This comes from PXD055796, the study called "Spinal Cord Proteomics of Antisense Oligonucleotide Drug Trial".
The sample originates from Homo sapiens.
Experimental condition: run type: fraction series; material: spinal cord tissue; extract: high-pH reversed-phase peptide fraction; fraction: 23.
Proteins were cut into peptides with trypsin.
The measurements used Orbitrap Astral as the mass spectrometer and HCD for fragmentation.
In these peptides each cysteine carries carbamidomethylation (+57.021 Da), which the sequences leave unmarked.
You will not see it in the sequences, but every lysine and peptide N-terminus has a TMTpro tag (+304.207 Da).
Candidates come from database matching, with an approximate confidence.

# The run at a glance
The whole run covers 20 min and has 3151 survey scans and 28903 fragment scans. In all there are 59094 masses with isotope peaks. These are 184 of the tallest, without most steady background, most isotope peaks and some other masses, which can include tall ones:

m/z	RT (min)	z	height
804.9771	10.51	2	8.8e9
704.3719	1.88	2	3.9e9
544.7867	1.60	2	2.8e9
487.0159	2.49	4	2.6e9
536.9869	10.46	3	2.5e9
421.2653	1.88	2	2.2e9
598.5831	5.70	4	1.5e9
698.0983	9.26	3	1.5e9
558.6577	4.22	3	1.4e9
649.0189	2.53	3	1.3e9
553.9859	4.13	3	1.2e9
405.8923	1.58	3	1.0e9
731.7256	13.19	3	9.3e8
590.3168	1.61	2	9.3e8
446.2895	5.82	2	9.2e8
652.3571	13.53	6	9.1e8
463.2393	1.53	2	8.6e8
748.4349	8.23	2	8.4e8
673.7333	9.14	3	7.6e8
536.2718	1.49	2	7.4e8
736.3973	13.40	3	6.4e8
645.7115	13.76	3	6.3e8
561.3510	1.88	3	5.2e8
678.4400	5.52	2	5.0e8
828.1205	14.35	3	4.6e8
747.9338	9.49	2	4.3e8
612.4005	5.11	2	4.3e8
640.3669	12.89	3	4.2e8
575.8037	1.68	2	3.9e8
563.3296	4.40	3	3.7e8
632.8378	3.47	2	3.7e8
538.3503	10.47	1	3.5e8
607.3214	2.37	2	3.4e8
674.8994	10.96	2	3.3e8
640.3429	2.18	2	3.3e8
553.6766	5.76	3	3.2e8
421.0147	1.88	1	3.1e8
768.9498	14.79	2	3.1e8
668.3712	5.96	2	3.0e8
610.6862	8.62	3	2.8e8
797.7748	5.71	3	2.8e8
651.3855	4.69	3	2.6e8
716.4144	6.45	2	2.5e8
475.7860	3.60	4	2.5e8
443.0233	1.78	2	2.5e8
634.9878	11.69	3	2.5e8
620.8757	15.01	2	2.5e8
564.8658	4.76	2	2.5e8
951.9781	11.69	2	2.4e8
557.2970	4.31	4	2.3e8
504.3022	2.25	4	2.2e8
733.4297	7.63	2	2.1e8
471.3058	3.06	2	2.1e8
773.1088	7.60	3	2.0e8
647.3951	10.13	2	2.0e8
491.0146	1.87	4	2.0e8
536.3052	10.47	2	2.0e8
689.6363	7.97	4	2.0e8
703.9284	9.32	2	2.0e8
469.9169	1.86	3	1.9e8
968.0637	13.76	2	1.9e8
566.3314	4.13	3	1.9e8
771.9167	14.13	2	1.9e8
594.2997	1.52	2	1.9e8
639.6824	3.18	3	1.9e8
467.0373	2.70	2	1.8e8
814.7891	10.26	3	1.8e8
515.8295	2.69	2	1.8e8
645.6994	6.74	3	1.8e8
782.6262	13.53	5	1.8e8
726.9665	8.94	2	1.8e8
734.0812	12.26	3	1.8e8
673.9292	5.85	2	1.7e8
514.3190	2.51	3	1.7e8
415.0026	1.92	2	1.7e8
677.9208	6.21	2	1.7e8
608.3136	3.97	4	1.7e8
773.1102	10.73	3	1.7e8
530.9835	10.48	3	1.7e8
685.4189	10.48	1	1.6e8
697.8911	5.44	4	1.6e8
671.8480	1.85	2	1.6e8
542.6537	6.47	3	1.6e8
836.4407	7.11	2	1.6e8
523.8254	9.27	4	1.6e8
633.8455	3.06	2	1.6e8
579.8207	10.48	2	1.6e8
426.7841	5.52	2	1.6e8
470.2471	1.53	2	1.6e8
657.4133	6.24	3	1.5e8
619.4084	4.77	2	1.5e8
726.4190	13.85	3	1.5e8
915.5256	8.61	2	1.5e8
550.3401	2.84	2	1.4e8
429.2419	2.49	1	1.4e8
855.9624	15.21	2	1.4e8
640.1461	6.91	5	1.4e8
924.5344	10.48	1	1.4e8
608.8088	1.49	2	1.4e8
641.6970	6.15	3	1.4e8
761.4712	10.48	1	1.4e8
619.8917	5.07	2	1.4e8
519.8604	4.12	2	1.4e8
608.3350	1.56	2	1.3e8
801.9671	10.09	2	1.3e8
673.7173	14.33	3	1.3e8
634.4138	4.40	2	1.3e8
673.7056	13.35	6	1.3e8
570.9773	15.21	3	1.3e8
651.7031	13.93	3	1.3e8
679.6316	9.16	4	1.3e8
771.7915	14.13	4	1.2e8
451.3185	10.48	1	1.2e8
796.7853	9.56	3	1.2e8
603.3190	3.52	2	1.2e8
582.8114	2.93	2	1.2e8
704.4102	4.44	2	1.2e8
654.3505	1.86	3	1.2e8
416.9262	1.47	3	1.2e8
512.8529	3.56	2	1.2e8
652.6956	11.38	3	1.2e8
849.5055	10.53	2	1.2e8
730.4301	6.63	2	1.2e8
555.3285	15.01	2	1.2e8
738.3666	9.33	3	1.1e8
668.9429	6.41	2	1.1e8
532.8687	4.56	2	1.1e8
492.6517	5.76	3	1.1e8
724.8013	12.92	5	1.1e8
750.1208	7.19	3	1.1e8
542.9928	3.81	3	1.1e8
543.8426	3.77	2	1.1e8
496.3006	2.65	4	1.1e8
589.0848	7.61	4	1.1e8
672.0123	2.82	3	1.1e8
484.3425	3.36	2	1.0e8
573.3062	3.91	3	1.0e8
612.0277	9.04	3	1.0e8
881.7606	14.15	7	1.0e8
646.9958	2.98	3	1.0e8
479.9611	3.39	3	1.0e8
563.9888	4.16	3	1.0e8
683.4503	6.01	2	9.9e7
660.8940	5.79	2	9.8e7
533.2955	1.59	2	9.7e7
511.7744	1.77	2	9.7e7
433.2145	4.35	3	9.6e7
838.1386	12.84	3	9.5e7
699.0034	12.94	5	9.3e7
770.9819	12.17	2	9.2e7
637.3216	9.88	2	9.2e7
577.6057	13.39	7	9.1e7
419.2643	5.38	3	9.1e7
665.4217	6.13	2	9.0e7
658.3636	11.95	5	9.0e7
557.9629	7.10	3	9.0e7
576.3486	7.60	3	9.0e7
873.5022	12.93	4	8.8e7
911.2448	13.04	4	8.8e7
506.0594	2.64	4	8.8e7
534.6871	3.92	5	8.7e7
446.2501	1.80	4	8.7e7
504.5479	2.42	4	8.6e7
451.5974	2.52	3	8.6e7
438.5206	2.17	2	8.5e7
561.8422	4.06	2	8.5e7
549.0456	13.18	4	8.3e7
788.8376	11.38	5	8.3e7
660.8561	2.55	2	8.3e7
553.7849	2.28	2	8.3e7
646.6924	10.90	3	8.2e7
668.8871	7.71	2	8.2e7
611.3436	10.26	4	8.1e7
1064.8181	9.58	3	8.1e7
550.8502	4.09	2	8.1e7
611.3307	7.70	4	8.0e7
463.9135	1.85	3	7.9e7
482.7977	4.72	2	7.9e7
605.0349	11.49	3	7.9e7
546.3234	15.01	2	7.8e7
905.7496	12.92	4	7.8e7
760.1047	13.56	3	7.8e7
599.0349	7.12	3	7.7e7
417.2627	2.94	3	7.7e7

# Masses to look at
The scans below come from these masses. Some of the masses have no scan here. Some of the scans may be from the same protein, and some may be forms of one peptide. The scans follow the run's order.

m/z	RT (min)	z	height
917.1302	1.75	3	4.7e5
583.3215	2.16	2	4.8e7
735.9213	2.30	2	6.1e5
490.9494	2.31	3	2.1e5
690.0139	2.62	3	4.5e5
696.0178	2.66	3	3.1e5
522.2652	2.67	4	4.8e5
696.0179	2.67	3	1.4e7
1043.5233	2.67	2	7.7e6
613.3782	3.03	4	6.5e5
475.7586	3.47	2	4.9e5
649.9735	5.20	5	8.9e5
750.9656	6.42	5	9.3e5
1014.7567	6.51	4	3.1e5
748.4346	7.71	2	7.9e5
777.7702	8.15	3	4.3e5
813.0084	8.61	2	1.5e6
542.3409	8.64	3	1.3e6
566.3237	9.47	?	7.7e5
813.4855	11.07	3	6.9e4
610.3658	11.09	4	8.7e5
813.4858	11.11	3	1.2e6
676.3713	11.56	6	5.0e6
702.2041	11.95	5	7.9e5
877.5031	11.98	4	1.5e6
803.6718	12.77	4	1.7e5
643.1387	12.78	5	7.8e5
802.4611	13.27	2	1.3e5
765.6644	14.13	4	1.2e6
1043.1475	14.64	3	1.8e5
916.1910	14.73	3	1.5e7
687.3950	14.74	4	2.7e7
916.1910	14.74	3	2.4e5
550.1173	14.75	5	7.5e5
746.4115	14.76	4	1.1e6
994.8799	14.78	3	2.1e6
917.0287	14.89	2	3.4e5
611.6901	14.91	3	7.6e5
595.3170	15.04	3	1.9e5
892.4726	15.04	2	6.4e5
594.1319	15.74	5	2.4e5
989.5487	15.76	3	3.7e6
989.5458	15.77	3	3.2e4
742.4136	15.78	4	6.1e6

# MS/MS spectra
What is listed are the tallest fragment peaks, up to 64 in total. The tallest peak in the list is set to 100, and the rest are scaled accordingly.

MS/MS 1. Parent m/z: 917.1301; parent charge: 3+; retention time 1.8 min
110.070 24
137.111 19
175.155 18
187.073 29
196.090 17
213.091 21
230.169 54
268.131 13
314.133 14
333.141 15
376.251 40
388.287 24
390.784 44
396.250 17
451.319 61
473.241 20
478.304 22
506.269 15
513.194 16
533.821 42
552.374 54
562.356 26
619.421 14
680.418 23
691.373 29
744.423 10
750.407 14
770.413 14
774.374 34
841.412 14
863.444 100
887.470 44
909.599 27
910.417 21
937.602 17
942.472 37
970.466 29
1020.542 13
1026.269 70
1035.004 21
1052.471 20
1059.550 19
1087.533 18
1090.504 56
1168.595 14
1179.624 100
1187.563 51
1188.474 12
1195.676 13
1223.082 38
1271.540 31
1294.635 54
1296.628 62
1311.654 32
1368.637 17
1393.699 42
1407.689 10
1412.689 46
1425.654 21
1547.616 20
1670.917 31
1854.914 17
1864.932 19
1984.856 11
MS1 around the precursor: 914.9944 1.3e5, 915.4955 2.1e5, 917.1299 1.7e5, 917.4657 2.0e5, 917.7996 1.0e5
Ions assigned:
- 451.319: y1 +K
- 552.374: y2 +T
- 1368.637: y10
- 1425.654: y11 +G
- 1187.563: y16^2
- 376.251: b1 +A
- 937.602: b3 +KE
- 533.821: b4^2 +E
- 1195.676: b5 +E
- 691.373: b7^2 +EG
- 970.466: b13^2
- 1035.004: b14^2 +E
- 1090.504: b15-H2O^2
- 909.599: a3
Putative peptide: AKEEEEGGEGEEGEETK
Estimated probability: 0.99
Alternative assignments: none found
From: Neurofilament light polypeptide (NEFL, P07196)

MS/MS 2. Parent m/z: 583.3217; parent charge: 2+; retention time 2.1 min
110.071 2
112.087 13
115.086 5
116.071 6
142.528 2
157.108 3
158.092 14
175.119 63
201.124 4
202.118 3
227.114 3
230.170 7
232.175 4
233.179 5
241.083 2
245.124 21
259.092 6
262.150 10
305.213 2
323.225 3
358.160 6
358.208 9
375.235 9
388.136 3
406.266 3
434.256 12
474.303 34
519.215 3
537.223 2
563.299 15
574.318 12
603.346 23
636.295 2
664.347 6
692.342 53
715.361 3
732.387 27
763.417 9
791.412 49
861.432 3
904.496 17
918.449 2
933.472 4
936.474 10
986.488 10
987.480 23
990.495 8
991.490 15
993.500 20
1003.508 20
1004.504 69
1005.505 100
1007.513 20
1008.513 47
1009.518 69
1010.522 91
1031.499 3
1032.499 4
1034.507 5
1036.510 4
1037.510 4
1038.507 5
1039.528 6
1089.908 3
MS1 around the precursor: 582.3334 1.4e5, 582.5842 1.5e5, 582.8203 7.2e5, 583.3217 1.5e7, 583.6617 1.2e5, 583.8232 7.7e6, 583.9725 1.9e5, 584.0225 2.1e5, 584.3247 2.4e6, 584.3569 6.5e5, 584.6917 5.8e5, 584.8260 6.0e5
Ions assigned:
- 175.119: y1 +R
- 262.150: y2 +S
- 375.235: y3 +L
- 474.303: y4 +V
- 603.346: y5 +E
- 732.387: y6 +E
- 434.256: b1 +E
- 563.299: b2 +E
- 692.342: b3 +E
- 791.412: b4 +V
- 904.496: b5 +L
- 157.108: y1-H2O
- 158.092: y1-NH3
- 245.124: y2-NH3
- 358.208: y3-NH3
- 715.361: y6-NH3
- 406.266: a1
- 664.347: a3
- 763.417: a4
- 574.318: precursor-H2O^2
- 358.160: int EEV
- 112.087: Imm-R-NH3
- 305.213: cleaved tag
Putative peptide: EEEVLSR
Estimated probability: 0.99
Alternative assignments: none found
From: Neurofilament light polypeptide (NEFL, P07196)

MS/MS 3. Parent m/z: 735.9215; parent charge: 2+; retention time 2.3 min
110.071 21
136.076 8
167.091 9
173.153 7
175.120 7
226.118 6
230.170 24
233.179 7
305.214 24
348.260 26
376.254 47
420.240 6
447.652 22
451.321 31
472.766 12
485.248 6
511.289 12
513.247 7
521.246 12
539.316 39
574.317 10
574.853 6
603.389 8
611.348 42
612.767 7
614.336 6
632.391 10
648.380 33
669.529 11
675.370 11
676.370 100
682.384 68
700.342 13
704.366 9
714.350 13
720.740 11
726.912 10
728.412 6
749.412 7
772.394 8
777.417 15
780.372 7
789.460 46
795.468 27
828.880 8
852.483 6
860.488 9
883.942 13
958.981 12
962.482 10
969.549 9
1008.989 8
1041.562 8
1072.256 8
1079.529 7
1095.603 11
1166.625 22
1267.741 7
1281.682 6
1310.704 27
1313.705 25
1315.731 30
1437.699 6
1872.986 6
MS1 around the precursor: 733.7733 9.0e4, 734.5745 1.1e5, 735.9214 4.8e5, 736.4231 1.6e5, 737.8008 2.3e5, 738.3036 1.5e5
Ions assigned:
- 451.321: y1 +K
- 611.348: y2 +C
- 682.384: y3 +A
- 795.468: y4 +L
- 1095.603: y6 +YH
- 376.254: b1 +A
- 539.316: b2 +Y
- 676.370: b3 +H
- 789.460: b4 +L
- 860.488: b5 +A
- 348.260: a1
- 648.380: a3
- 726.912: precursor-H2O^2
- 485.248: int YHLA
- 110.071: Imm-H
- 136.076: Imm-Y
- 305.214: cleaved tag
Putative peptide: AYHLACK
Estimated probability: 0.99
Alternative assignments: none found
From: Protein kinase C and casein kinase substrate in neurons protein 1 (PACSIN1, Q9BY11)

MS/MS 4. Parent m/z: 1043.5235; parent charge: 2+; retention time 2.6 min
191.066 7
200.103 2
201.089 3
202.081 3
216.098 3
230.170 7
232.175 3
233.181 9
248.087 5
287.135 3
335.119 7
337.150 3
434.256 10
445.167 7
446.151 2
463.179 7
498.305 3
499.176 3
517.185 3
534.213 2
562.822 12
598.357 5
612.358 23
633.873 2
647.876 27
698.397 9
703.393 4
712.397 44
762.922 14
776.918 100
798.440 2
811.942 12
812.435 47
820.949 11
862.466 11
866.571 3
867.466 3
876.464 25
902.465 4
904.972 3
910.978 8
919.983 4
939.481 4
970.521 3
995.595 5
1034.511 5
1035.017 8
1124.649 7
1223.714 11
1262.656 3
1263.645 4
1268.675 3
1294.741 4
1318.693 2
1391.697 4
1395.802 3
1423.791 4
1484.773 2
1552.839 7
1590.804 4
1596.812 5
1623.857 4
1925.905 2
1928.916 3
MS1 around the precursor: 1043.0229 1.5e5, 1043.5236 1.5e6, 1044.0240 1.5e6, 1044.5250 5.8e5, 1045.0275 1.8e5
Ions assigned:
- 191.066: y2 +GD
- 248.087: y3 +G
- 335.119: y4 +S
- 463.179: y5 +Q
- 534.213: y6 +A
- 434.256: b1 +E
- 866.571: b2 +K
- 995.595: b3 +E
- 1124.649: b4 +E
- 1223.714: b5 +V
- 1294.741: b6 +A
- 1423.791: b7 +E
- 712.397: b7^2
- 1552.839: b8 +E
- 776.918: b8^2
- 1623.857: b9 +A
- 812.435: b9^2
- 876.464: b10^2 +Q
- 919.983: b11^2 +S
- 445.167: y5-H2O
- 446.151: y5-NH3
- 517.185: y6-NH3
- 703.393: b7-H2O^2
- 867.466: b10-H2O^2
- 910.978: b11-H2O^2
- 939.481: b12-H2O^2
- 1395.802: a7
- 1034.511: precursor-H2O^2
- 1035.017: precursor-NH3^2
- 200.103: int AQ
- 202.081: int SGG
- 216.098: int QS
- 287.135: int AQS
Putative peptide: EKEEVAEEAQSGGD
Estimated probability: 0.99
Alternative assignments: none found
From: Gamma-synuclein (SNCG, O76070)

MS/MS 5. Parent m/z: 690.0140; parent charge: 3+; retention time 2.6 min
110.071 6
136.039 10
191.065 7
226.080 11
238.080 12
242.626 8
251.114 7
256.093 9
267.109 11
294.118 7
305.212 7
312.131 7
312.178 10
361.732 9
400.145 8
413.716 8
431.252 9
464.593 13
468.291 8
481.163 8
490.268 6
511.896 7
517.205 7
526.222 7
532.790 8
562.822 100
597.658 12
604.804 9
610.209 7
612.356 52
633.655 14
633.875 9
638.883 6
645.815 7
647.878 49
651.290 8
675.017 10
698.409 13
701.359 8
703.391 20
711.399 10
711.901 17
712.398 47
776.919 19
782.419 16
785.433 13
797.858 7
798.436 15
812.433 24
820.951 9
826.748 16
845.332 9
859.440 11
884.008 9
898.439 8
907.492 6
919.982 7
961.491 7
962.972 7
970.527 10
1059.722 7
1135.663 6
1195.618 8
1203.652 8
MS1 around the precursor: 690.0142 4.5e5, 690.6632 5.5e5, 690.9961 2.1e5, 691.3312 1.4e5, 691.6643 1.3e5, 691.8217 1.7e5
Against scan 4, this peptide measures about 18.01 Da lighter. Recurring here: scan 4's b7^2, b8^2, b9^2 and b11^2.
Ions assigned:
- 845.332: y9
- 562.822: b4^2
- 612.356: b5^2 +V
- 647.878: b6^2 +A
- 712.398: b7^2 +E
- 776.919: b8^2 +E
- 812.433: b9^2 +A
- 919.982: b11^2 +QS
- 703.391: b7-H2O^2
- 305.212: cleaved tag
Putative peptide: EKEEVAEEAQSGGD[Dehydrated]
Estimated probability: 0.60
Alternative assignments: EKEEVAEEAQS[Dehydrated]GGD, probability 0.25
The doubt is over which residue is modified.
From: Gamma-synuclein (SNCG, O76070)

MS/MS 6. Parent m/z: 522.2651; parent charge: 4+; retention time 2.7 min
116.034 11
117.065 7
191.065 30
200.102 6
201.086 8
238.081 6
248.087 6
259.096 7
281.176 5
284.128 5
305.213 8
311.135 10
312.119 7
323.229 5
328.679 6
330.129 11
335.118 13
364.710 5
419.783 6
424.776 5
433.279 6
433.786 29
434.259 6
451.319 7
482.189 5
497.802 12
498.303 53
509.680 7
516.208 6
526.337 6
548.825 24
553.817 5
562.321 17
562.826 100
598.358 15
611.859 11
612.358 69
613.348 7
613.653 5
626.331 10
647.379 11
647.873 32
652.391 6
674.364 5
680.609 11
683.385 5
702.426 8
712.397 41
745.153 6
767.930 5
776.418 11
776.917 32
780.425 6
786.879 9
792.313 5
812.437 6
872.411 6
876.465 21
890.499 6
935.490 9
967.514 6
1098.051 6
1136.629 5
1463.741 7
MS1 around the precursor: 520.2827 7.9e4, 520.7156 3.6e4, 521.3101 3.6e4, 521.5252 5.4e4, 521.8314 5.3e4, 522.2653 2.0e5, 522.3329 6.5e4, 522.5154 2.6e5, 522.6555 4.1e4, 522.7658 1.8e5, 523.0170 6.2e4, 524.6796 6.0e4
Same neutral mass as scan 4, in a different charge state and at about the same time. Shared peaks include scan 4's b1, b7^2, b8^2, b9^2, b10^2, y2, y3 and y4.
Ions assigned:
- 191.065: y2 +GD
- 248.087: y3 +G
- 335.118: y4 +S
- 434.259: b1 +E
- 433.786: b2^2 +K
- 498.303: b3^2 +E
- 562.826: b4^2 +E
- 612.358: b5^2 +V
- 647.873: b6^2 +A
- 712.397: b7^2 +E
- 776.917: b8^2 +E
- 812.437: b9^2 +A
- 876.465: b10^2 +Q
- 116.034: y1-H2O
- 516.208: y6-H2O
- 424.776: b2-H2O^2
- 553.817: b4-H2O^2
- 200.102: int AQ
- 201.086: int AE
- 312.119: int AEE-H2O
- 330.129: int AEE
- 305.213: cleaved tag
Putative peptide: EKEEVAEEAQSGGD
Estimated probability: 0.99
Alternative assignments: none found
From: Gamma-synuclein (SNCG, O76070)

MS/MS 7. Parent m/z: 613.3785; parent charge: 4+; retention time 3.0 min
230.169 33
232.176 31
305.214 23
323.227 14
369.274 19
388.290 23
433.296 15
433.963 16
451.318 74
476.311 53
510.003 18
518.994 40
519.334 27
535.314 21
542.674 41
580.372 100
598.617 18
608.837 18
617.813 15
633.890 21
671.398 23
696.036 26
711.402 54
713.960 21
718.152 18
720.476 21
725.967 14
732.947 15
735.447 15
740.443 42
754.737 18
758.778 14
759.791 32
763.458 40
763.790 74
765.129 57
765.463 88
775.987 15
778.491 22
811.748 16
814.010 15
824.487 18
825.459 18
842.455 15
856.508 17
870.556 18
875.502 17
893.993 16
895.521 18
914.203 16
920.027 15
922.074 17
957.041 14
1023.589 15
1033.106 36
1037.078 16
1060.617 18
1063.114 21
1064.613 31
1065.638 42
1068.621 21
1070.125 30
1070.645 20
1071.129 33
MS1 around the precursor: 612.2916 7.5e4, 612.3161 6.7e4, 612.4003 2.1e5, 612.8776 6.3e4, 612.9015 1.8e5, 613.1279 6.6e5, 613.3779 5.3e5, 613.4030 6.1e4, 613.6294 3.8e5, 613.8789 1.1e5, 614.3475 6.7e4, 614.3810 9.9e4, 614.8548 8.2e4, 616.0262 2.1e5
Ions assigned:
- 451.318: y1 +K
- 711.402: y3 +ME
- 824.487: y4 +L
- 895.521: y5 +A
- 1023.589: y6 +Q
- 433.296: b3^3 +KKQ
- 713.960: b4^2 +E
- 476.311: b4^3
- 518.994: b5^3 +Q
- 542.674: b6^3 +A
- 305.214: cleaved tag
Putative peptide: KKQEQALMEK via the M+1 peak
Estimated probability: 0.98
Alternative assignments: none found
From: Formin-like protein 2 (FMNL2, Q96PY5)

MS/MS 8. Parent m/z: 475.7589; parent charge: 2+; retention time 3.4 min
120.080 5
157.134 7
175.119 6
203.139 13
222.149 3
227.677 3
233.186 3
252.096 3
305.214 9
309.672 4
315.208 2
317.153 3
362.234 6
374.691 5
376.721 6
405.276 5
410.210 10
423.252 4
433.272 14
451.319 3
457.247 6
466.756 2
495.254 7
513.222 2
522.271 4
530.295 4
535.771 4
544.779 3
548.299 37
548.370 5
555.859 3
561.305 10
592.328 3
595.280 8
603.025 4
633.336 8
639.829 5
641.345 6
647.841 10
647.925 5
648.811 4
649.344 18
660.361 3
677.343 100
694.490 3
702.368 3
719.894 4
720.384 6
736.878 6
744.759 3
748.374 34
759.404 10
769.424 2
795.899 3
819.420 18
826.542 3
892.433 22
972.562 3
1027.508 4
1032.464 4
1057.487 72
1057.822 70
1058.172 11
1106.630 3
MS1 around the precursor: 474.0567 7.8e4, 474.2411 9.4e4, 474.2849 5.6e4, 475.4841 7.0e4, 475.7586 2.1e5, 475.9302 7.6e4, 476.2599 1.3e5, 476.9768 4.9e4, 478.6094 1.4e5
Ions assigned:
- 203.139: y2 +AL
- 362.234: b1 +G
- 433.272: b2 +A
- 548.299: b3 +D
- 677.343: b4 +E
- 748.374: b5 +A
- 819.420: b6 +A
- 530.295: b3-H2O
- 405.276: a2
- 649.344: a4
- 720.384: a5
- 466.756: precursor-H2O^2
- 305.214: cleaved tag
Putative peptide: GADEAAL
Estimated probability: 0.98
Alternative assignments: none found
From: Neurofilament light polypeptide (NEFL, P07196) (or a close relative)

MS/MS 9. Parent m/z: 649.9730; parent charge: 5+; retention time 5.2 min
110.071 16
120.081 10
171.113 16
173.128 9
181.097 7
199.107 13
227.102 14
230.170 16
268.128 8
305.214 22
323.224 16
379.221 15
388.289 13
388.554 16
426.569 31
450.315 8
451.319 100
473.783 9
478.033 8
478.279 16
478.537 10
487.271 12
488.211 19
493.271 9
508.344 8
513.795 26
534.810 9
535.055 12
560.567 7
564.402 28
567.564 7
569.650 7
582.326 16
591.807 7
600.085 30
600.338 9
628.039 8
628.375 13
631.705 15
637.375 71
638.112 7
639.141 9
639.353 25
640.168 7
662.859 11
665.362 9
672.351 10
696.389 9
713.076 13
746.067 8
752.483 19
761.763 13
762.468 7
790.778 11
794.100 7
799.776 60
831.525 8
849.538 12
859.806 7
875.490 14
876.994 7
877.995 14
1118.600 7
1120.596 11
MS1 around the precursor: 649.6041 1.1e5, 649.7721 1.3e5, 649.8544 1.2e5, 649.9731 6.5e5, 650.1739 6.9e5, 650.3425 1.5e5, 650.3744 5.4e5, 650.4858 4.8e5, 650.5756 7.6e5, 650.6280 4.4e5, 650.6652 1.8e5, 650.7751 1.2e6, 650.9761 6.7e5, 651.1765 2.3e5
Ions assigned:
- 451.319: y1 +K
- 564.402: y2 +I
- 752.483: y4 +TS
- 849.538: y5 +P
- 513.795: b3^2 +KCE
- 582.326: b4^2 +H
- 388.554: b4^3
- 639.353: b5^2 +N
- 426.569: b5^3
- 493.271: b7^3 +LS
- 637.375: b8^3 +K
- 761.763: b11^3 +PEF
- 799.776: b12^3 +N
- 831.525: y5-H2O
- 473.783: y6-NH3^2
- 171.113: int PT-CO
- 181.097: int PT-H2O
- 199.107: int PT
- 227.102: int PE
- 488.211: int PEFN
- 110.071: Imm-H
- 120.081: Imm-F
- 305.214: cleaved tag
Putative peptide: KCEHNLSKPEFNPTSIK
Estimated probability: 0.99
Alternative assignments: none found
From: Dynactin subunit 4 (DCTN4, Q9UJW0)

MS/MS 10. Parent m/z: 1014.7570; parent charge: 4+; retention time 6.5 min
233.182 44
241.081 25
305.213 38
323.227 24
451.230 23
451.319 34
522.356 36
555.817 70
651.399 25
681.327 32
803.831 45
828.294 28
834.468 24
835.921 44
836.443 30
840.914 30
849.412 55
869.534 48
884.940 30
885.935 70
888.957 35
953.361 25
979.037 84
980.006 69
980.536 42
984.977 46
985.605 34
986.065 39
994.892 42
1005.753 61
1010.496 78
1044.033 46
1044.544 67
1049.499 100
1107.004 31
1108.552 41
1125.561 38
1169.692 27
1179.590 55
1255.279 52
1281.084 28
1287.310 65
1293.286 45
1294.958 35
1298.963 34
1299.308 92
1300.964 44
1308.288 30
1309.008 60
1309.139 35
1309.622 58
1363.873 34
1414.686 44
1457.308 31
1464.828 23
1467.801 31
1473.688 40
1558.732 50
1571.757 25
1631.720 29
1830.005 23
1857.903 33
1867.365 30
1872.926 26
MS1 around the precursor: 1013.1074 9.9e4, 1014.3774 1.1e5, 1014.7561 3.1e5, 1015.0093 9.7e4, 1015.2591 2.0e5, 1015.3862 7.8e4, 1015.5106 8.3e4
Ions assigned:
- 451.319: y1 +K
- 522.356: y2 +A
- 651.399: y3 +E
- 1125.561: y7
- 1044.033: y13^2
- 1108.552: y14^2 +E
- 1179.590: y16^2 +AA
- 555.817: b4^2
- 849.412: b9^2
- 884.940: b10^2 +A
- 984.977: b12^2 +AE
- 1049.499: b13^2 +E
- 840.914: b9-NH3^2
- 305.213: cleaved tag
Putative peptide: DKEEAEEEEAAEEEEAAKEESEEAK via the M+1 peak
Estimated probability: 0.90
Alternative assignments: none found
From: Neurofilament light polypeptide (NEFL, P07196)

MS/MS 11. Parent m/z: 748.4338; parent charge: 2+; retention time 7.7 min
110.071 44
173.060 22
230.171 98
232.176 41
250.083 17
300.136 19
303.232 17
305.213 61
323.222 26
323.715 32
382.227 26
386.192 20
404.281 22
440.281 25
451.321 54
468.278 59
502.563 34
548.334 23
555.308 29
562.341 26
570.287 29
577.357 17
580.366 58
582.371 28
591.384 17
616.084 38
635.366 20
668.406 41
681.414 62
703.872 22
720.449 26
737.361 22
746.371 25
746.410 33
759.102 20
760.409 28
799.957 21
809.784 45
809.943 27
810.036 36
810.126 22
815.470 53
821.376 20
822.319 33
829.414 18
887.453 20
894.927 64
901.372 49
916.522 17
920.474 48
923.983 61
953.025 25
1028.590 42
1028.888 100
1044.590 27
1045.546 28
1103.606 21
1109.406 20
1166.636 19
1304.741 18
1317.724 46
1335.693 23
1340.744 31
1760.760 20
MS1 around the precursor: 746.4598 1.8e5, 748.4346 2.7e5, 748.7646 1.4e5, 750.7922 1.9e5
Ions assigned:
- 451.321: y1 +K
- 580.366: y2 +E
- 681.414: y3 +T
- 1028.590: y6 +SIF
- 468.278: b1 +Y
- 555.308: b2 +S
- 668.406: b3 +I
- 815.470: b4 +F
- 916.522: b5 +T
- 1045.546: b6 +E
- 562.341: y2-H2O
- 440.281: a1
- 305.213: cleaved tag
Putative peptide: YSIFTEK
Estimated probability: 0.99
Alternative assignments: none found
From: Cysteine protease ATG4B (ATG4B, Q9Y4P1)

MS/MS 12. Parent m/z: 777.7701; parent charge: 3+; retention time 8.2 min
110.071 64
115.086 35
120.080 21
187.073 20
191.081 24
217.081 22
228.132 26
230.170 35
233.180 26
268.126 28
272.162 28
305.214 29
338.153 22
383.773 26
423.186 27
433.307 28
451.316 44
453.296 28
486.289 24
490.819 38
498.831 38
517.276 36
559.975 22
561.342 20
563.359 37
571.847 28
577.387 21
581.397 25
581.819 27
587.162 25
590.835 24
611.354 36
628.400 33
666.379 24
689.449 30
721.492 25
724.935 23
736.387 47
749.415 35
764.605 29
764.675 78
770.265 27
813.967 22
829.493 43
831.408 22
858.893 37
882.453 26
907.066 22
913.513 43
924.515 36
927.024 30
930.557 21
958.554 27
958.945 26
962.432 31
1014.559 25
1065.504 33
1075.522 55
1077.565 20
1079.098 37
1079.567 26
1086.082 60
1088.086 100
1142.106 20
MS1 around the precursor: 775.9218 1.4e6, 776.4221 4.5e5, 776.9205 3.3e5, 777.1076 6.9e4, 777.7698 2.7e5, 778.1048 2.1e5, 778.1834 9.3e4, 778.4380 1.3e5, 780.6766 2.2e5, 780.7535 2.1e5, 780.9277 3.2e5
Ions assigned:
- 831.408: y7
- 962.432: y8 +M
- 1075.522: y9 +L
- 490.819: b4^2
- 1079.098: b14^2
- 563.359: b5-H2O^2
- 305.214: cleaved tag
Putative peptide: KGVSYLLMGQVEENR
Estimated probability: 0.90
Alternative assignments: none found
From: Procollagen C-endopeptidase enhancer 1 (PCOLCE, Q15113)

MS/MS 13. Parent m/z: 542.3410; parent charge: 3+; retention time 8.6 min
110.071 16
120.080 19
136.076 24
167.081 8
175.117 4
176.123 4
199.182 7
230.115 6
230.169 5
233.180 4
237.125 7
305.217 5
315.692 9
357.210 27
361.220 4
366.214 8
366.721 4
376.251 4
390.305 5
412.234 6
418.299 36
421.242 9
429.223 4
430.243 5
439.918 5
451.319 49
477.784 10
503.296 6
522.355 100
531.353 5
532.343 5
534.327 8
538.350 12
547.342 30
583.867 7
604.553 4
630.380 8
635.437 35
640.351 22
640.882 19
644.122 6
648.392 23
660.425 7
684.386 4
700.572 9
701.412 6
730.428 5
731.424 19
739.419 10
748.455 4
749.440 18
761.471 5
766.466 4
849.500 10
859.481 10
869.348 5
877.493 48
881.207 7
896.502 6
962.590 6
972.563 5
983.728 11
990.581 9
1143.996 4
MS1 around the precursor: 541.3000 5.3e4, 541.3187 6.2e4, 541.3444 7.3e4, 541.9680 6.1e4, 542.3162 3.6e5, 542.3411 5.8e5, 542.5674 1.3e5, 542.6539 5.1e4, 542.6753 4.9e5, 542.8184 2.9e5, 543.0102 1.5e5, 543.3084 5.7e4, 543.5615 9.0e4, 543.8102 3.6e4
Ions assigned:
- 451.319: y1 +K
- 522.355: y2 +A
- 635.437: y3 +L
- 418.299: b1 +L
- 547.342: b2 +E
- 648.392: b3 +T
- 749.440: b4 +T
- 877.493: b5 +Q
- 990.581: b6 +L
- 630.380: b3-H2O
- 731.424: b4-H2O
- 859.481: b5-H2O
- 972.563: b6-H2O
- 390.305: a1
- 849.500: a5
- 962.590: a6
- 230.115: int TQ
- 305.217: cleaved tag
Putative peptide: LETTQLLAK
Estimated probability: 0.99
Alternative assignments: none found
From: Epimerase family protein SDR39U1 (SDR39U1, Q9NRG7)

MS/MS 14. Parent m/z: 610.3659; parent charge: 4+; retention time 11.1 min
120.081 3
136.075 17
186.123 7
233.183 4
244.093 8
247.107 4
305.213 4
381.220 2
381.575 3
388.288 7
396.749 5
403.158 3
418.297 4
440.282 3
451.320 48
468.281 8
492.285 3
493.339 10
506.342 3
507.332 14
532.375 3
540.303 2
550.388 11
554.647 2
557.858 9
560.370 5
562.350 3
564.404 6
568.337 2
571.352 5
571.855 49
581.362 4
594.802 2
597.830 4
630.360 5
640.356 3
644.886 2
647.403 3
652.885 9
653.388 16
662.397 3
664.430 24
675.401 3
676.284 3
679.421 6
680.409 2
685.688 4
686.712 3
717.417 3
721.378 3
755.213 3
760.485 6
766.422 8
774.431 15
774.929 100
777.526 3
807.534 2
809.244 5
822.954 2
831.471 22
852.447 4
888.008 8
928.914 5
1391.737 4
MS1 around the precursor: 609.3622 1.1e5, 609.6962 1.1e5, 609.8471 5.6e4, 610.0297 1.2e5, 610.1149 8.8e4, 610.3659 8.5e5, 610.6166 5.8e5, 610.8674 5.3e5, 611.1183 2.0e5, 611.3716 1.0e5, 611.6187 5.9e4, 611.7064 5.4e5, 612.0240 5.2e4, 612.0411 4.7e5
Ions assigned:
- 451.320: y1 +K
- 550.388: y2 +V
- 664.430: y3 +N
- 468.281: b1 +Y
- 581.362: b2 +L
- 507.332: b3^2 +K
- 571.855: b4^2 +E
- 653.388: b5^2 +Y
- 717.417: b6^2 +Q
- 774.929: b7^2 +D
- 831.471: b8^2 +L
- 888.008: b9^2 +L
- 532.375: y2-H2O
- 647.403: y3-NH3
- 760.485: y4-NH3
- 640.356: y8-NH3^2
- 766.422: b7-NH3^2
- 822.954: b8-NH3^2
- 440.282: a1
- 244.093: int QD
- 562.350: int KE
- 136.075: Imm-Y
- 305.213: cleaved tag
Putative peptide: YLKEYQDLLNVK
Estimated probability: 0.99
Alternative assignments: none found
From: Neurofilament light polypeptide (NEFL, P07196)

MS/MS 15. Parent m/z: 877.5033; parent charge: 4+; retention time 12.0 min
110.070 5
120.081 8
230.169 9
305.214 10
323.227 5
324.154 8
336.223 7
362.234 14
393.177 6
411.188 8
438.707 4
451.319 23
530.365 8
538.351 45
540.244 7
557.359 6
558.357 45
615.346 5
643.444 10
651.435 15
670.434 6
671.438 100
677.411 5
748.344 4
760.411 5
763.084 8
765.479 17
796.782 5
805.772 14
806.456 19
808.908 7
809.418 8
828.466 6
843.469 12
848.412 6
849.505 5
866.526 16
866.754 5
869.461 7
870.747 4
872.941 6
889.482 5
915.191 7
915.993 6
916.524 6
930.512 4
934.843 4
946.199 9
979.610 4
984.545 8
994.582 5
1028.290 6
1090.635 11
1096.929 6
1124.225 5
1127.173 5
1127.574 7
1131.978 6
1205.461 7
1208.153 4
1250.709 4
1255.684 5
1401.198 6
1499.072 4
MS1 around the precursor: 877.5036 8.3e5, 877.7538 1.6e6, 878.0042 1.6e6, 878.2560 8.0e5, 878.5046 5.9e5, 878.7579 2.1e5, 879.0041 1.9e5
Ions assigned:
- 451.319: y1 +K
- 538.351: y2 +S
- 651.435: y3 +L
- 765.479: y4 +N
- 866.526: y5 +T
- 979.610: y6 +L
- 984.545: y14^2
- 1090.635: y16^2 +VL
- 946.199: y22^3
- 362.234: b1 +G
- 558.357: b3 +PV
- 671.438: b4 +L
- 994.582: b7 +PPE
- 763.084: b18^3
- 1208.153: b19^2 +Q
- 805.772: b19^3
- 843.469: b20^3 +I
- 849.505: y5-NH3
- 1255.684: b20-H2O^2
- 530.365: a3
- 643.444: a4
- 324.154: int PPE
- 411.188: int PPES
- 110.070: Imm-H
- 120.081: Imm-F
- 305.214: cleaved tag
Putative peptide: GPVLPPESFVVLHRPNQDQILTNLSK
Estimated probability: 0.99
Alternative assignments: none found
From: Procollagen C-endopeptidase enhancer 1 (PCOLCE, Q15113)

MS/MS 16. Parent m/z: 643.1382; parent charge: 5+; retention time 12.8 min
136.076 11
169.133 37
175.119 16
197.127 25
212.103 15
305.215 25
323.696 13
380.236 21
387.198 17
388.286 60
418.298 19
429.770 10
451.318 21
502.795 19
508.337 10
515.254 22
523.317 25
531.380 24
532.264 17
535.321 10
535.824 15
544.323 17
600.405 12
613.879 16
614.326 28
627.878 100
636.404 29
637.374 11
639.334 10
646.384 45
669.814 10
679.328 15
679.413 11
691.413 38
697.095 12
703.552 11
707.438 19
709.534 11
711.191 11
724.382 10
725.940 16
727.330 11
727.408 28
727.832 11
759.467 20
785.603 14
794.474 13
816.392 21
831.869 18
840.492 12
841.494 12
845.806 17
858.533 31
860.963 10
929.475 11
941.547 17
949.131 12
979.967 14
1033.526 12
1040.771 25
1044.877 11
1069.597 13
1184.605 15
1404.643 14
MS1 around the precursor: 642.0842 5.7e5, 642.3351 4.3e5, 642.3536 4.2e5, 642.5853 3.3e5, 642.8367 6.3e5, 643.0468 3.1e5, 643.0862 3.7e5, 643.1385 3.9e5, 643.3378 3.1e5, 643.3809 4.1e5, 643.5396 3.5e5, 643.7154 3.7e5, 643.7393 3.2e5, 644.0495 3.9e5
Ions assigned:
- 175.119: y1 +R
- 532.264: y4 +HYG
- 679.328: y5 +F
- 816.392: y6 +H
- 929.475: y7 +I
- 1404.643: y11
- 831.869: y13^2 +EE
- 418.298: b1 +L
- 531.380: b2 +L
- 691.413: b3 +C
- 627.878: b5^2 +MK
- 725.940: b7^2 +PV
- 724.382: int CMK
- 136.076: Imm-Y
- 305.215: cleaved tag
Putative peptide: LLCMKPVVEETMQDIHFHYGR
Estimated probability: 0.99
Alternative assignments: none found
From: Antiviral innate immune response effector IFIT1 (IFIT1, P09914)

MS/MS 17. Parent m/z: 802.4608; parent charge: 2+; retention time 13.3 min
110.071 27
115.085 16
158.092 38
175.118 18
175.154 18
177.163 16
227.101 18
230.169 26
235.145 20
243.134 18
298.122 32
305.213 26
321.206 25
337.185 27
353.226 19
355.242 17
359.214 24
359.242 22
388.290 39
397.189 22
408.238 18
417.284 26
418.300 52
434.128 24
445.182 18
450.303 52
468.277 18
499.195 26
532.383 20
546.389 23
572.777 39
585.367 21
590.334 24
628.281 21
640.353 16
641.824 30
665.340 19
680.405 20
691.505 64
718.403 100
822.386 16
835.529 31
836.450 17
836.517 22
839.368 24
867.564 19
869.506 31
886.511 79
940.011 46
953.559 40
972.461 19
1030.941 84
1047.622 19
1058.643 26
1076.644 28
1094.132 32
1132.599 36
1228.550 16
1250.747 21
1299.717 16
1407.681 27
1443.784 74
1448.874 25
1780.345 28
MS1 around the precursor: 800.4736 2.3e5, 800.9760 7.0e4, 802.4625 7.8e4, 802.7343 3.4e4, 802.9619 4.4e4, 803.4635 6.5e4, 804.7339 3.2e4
Ions assigned:
- 175.118: y1 +R
- 359.242: y3 +LA
- 886.511: y8
- 718.403: b4
- 1132.599: b8
- 158.092: y1-NH3
- 321.206: y6-NH3^2
- 585.367: b3-H2O
- 305.213: cleaved tag
Putative peptide: NALDPMSVLLAR
Estimated probability: 0.90
Alternative assignments: none found
From: Lysosomal Pro-X carboxypeptidase (PRCP, P42785)

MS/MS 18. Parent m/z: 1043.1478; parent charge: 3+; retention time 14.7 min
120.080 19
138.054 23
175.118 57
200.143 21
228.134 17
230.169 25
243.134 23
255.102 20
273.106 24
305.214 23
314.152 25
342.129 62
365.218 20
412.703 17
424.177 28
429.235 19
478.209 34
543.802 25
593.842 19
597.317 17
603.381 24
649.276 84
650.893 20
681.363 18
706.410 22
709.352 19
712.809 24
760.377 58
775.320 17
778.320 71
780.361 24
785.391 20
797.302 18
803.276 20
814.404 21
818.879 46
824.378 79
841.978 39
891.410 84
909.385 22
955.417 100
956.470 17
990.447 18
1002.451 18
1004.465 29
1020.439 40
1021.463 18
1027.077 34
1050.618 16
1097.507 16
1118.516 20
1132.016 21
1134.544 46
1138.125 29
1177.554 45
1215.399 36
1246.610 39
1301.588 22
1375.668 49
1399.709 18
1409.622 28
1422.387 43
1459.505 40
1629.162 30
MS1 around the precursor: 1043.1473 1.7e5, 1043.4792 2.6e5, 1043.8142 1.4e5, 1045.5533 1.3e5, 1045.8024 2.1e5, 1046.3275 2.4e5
Ions assigned:
- 175.118: y1 +R
- 649.276: y5
- 778.320: y6 +E
- 891.410: y7 +L
- 1020.439: y8 +E
- 1246.610: y10 +LL
- 1375.668: y11 +E
- 709.352: b4
- 824.378: b5 +D
- 955.417: b6 +M
- 1409.622: b10
- 1002.451: y8-H2O
- 760.377: b5-CH4SO
- 342.129: int PDE
- 305.214: cleaved tag
Putative peptide: GM[Oxidation]EADMPDEINIDELLELESEEER via the M+1 peak
Estimated probability: 0.90
Alternative assignments: none found
From: Protein phosphatase 1 regulatory subunit 14A (PPP1R14A, Q96A00)

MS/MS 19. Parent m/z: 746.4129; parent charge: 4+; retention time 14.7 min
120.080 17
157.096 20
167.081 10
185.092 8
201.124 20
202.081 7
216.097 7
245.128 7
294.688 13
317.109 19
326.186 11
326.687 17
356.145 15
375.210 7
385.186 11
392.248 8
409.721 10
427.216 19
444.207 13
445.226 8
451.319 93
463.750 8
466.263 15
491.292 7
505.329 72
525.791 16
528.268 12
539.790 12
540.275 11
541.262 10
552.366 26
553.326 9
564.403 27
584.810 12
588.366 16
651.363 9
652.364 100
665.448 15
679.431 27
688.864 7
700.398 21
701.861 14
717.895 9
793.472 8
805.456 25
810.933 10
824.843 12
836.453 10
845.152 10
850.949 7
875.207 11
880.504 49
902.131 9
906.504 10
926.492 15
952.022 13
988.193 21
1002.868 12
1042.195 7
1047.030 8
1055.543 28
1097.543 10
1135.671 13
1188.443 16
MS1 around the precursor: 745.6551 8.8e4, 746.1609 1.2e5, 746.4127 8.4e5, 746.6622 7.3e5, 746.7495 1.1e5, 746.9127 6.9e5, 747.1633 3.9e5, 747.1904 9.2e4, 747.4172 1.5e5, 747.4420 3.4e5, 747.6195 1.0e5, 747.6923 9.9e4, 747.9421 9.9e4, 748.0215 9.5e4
Ions assigned:
- 451.319: y1 +K
- 564.403: y2 +L
- 679.431: y3 +D
- 793.472: y4 +N
- 880.504: y5 +S
- 1135.671: y8 +AAI
- 392.248: b1 +S
- 505.329: b2 +L
- 652.364: b3 +M[Oxidation]
- 836.453: b5 +PS
- 588.366: b3-CH4SO
- 317.109: int SND
- 427.216: int PSLE
- 444.207: int SLEN
- 541.262: int PSLEN
Putative peptide: SLM[Oxidation]PSLENLDLSQVAAISNDLK
Estimated probability: 0.90
Alternative assignments: none found
From: Neurofilament light polypeptide (NEFL, P07196)

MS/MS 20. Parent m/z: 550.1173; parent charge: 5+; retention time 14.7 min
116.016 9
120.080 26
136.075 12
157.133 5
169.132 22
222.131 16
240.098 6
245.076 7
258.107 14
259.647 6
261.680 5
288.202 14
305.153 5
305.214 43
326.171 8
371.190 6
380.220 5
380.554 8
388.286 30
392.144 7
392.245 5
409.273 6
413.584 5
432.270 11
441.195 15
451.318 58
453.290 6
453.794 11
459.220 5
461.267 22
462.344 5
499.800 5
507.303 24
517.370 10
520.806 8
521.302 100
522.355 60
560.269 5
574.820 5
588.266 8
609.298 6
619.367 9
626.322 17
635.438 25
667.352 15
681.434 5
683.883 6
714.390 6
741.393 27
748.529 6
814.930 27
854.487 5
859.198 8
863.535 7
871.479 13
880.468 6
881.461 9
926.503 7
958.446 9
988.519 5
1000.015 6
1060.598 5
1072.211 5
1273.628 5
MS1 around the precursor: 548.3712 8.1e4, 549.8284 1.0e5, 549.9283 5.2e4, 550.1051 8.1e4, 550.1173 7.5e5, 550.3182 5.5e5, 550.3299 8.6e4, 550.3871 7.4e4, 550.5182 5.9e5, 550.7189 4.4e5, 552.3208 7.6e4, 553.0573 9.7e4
Ions assigned:
- 451.318: y1 +K
- 522.355: y2 +A
- 261.680: y2^2
- 635.438: y3 +L
- 748.529: y4 +L
- 392.245: b1 +S
- 609.298: b3 +CG
- 521.302: b4^2 +K
- 619.367: b6^2 +PV
- 683.883: b7^2 +E
- 741.393: b8^2 +D
- 814.930: b9^2 +F
- 871.479: b10^2 +I
- 1000.015: b12^2 +QE
- 926.503: b11-H2O^2
- 240.098: int QE-H2O
- 245.076: int ED
- 258.107: int QE
- 326.171: int PVE
- 371.190: int IQE
- 392.144: int EDF
- 441.195: int PVED
- 588.266: int PVEDF
- 120.080: Imm-F
- 305.214: cleaved tag
Putative peptide: SCGKPVEDFIQELLAK
Estimated probability: 0.99
Alternative assignments: none found
From: Protein phosphatase 1 regulatory subunit 14A (PPP1R14A, Q96A00)

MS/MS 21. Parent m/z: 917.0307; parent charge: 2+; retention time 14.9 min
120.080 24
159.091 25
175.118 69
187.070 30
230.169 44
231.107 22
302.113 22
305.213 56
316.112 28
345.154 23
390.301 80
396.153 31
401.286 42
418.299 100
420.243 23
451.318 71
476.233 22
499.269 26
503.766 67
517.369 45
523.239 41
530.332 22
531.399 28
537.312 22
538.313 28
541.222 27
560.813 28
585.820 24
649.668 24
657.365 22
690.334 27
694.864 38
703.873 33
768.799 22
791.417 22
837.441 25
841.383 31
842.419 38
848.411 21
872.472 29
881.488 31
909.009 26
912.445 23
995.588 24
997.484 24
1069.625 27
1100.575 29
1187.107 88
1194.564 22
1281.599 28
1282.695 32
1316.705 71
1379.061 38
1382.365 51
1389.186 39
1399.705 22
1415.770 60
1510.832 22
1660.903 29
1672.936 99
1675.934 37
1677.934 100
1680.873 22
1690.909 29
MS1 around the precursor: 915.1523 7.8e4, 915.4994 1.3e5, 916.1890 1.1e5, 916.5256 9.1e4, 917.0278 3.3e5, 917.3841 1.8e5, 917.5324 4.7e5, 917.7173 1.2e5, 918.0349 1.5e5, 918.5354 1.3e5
Ions assigned:
- 175.118: y1 +R
- 401.286: y3 +LL
- 530.332: y4 +E
- 1069.625: y10
- 1316.705: y12 +SC
- 1415.770: y13 +V
- 418.299: b1 +I
- 517.369: b2 +V
- 995.588: y9-NH3
- 390.301: a1
- 305.213: cleaved tag
Putative peptide: IVSCGNAIIAELLR
Estimated probability: 0.90
Alternative assignments: none found
From: WASH complex subunit 5 (WASHC5, Q12768)

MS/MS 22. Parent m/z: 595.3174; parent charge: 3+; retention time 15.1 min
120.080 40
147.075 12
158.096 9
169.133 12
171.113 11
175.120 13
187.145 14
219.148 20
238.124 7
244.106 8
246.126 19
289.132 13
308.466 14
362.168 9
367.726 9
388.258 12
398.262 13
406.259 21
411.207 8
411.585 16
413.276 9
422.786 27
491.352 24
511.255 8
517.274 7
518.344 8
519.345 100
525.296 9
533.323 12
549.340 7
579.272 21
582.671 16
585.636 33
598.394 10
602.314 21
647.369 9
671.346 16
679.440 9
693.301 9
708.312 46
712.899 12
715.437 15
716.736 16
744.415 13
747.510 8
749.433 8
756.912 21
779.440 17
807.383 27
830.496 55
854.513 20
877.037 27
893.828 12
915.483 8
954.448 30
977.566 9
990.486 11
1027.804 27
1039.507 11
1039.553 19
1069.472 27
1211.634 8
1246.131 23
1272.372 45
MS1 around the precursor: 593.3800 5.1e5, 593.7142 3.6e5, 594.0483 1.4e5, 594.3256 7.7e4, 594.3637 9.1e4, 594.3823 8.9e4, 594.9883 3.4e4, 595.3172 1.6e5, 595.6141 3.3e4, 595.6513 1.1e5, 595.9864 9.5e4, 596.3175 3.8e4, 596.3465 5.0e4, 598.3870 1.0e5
Ions assigned:
- 175.120: y1 +R
- 579.272: y4 +CLM
- 708.312: y5 +E
- 807.383: y6 +V
- 954.448: y7 +F
- 1069.472: y8 +D
- 406.259: b1 +T
- 519.345: b2 +L
- 830.496: b5 +PVD
- 977.566: b6 +F
- 289.132: y2-NH3
- 598.394: b3-H2O
- 491.352: a2
- 362.168: int VDF
- 120.080: Imm-F
Putative peptide: TLPVDFVECLMR
Estimated probability: 0.99
Alternative assignments: none found
From: Formin-like protein 2 (FMNL2, Q96PY5) (or a close relative)

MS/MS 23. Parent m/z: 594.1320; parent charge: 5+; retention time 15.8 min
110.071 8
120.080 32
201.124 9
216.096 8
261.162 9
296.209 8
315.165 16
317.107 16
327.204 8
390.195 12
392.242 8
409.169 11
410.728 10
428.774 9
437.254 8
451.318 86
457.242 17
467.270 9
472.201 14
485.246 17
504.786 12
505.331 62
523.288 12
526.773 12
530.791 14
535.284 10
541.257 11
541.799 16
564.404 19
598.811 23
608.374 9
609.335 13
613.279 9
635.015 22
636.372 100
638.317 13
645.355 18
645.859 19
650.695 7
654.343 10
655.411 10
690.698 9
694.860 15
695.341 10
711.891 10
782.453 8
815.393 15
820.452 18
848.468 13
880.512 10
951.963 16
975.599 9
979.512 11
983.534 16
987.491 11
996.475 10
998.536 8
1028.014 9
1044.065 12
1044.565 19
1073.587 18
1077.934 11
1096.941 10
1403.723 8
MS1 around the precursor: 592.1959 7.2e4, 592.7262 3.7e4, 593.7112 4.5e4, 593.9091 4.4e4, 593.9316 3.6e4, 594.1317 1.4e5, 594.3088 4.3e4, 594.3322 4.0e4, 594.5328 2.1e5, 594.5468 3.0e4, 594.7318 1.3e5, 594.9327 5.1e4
Against scan 19, the neutral mass is about 16.00 Da lighter. Recurring here: scan 19's b1, b2, y1, y2 and y5. Shifted by that mass: scan 19's b3 to 636.372, b5 to 820.452.
Ions assigned:
- 451.318: y1 +K
- 564.404: y2 +L
- 880.512: y5 +SND
- 392.242: b1 +S
- 505.331: b2 +L
- 636.372: b3 +M
- 820.452: b5 +PS
- 975.599: y6-H2O
- 1044.565: b7-H2O
- 608.374: a3
- 315.165: int SQV
- 317.107: int SND
- 472.201: int ENLD
- 654.343: int PSLENL
Putative peptide: SLMPSLENLDLSQVAAISNDLK
Estimated probability: 0.90
Alternative assignments: none found
From: Neurofilament light polypeptide (NEFL, P07196)

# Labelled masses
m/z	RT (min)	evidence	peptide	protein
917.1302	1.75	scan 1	AKEEEEGGEGEEGEETK	NEFL
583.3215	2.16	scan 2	EEEVLSR	NEFL
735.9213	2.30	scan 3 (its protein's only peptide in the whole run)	AYHLACK	PACSIN1 (rests on one peptide)
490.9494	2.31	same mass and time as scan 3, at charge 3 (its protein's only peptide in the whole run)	AYHLACK	PACSIN1 (rests on one peptide)
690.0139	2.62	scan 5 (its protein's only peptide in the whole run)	EKEEVAEEAQSGGD[Dehydrated] (site uncertain)	SNCG (rests on one peptide)
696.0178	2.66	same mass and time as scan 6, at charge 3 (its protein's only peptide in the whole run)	EKEEVAEEAQSGGD	SNCG (rests on one peptide)
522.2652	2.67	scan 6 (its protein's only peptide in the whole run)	EKEEVAEEAQSGGD	SNCG (rests on one peptide)
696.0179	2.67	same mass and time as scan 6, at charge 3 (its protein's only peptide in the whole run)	EKEEVAEEAQSGGD	SNCG (rests on one peptide)
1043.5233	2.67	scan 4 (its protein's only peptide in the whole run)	EKEEVAEEAQSGGD	SNCG (rests on one peptide)
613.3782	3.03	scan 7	KKQEQALMEK via the M+1 peak	FMNL2
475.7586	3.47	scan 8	GADEAAL	NEFL (or a close relative)
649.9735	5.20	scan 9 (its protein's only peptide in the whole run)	KCEHNLSKPEFNPTSIK	DCTN4 (rests on one peptide)
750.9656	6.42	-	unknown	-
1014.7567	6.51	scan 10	DKEEAEEEEAAEEEEAAKEESEEAK via the M+1 peak	NEFL
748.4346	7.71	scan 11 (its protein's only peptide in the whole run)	YSIFTEK	ATG4B (rests on one peptide)
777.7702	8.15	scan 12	KGVSYLLMGQVEENR	PCOLCE
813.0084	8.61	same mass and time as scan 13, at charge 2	LETTQLLAK	SDR39U1
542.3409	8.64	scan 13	LETTQLLAK	SDR39U1
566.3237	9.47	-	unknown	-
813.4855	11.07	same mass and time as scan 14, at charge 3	YLKEYQDLLNVK	NEFL
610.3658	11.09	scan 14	YLKEYQDLLNVK	NEFL
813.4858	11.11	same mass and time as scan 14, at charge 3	YLKEYQDLLNVK	NEFL
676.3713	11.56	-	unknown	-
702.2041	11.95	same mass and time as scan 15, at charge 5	GPVLPPESFVVLHRPNQDQILTNLSK	PCOLCE
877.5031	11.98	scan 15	GPVLPPESFVVLHRPNQDQILTNLSK	PCOLCE
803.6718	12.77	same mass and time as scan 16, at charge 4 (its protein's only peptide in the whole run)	LLCMKPVVEETMQDIHFHYGR	IFIT1 (rests on one peptide)
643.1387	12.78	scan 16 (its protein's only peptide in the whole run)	LLCMKPVVEETMQDIHFHYGR	IFIT1 (rests on one peptide)
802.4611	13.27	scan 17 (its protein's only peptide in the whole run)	NALDPMSVLLAR	PRCP (rests on one peptide)
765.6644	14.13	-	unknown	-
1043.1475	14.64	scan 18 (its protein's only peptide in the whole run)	GM[Oxidation]EADMPDEINIDELLELESEEER via the M+1 peak	PPP1R14A (rests on one peptide)
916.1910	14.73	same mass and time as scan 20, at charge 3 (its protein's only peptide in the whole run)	SCGKPVEDFIQELLAK	PPP1R14A (rests on one peptide)
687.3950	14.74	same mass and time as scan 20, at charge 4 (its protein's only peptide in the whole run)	SCGKPVEDFIQELLAK	PPP1R14A (rests on one peptide)
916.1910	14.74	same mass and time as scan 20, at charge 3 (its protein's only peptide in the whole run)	SCGKPVEDFIQELLAK	PPP1R14A (rests on one peptide)
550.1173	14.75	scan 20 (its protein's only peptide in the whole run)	SCGKPVEDFIQELLAK	PPP1R14A (rests on one peptide)
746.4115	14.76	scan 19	SLM[Oxidation]PSLENLDLSQVAAISNDLK	NEFL
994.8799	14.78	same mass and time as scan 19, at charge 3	SLM[Oxidation]PSLENLDLSQVAAISNDLK	NEFL
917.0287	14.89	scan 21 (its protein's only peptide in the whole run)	IVSCGNAIIAELLR	WASHC5 (rests on one peptide)
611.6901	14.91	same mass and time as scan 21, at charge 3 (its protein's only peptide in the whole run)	IVSCGNAIIAELLR	WASHC5 (rests on one peptide)
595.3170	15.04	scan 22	TLPVDFVECLMR	FMNL2 (or a close relative)
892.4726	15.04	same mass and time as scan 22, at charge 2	TLPVDFVECLMR	FMNL2 (or a close relative)
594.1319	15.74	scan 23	SLMPSLENLDLSQVAAISNDLK	NEFL
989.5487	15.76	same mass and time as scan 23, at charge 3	SLMPSLENLDLSQVAAISNDLK	NEFL
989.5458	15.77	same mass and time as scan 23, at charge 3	SLMPSLENLDLSQVAAISNDLK	NEFL
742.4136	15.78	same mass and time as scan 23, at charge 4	SLMPSLENLDLSQVAAISNDLK	NEFL

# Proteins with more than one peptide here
- Scans 1, 2, 8, 10, 14, 19 and 23: 6 peptides of Neurofilament light polypeptide (NEFL, P07196). These scans cover residues 63-84, 179-185, 198-204, 368-379 and 482-521 of its 543 residues. 1 of the peptides could also come from a close relative.
- Scans 7 and 22: 2 peptides of Formin-like protein 2 (FMNL2, Q96PY5). These scans cover residues 727-738 and 992-1001 of its 1086 residues. 1 of the peptides could also come from a close relative.
- Scans 12 and 15: 2 peptides of Procollagen C-endopeptidase enhancer 1 (PCOLCE, Q15113). These scans cover residues 394-434 of its 449 residues.
- Scans 18 and 20: 2 peptides of Protein phosphatase 1 regulatory subunit 14A (PPP1R14A, Q96A00). These scans cover residues 66-89 and 99-114 of its 147 residues.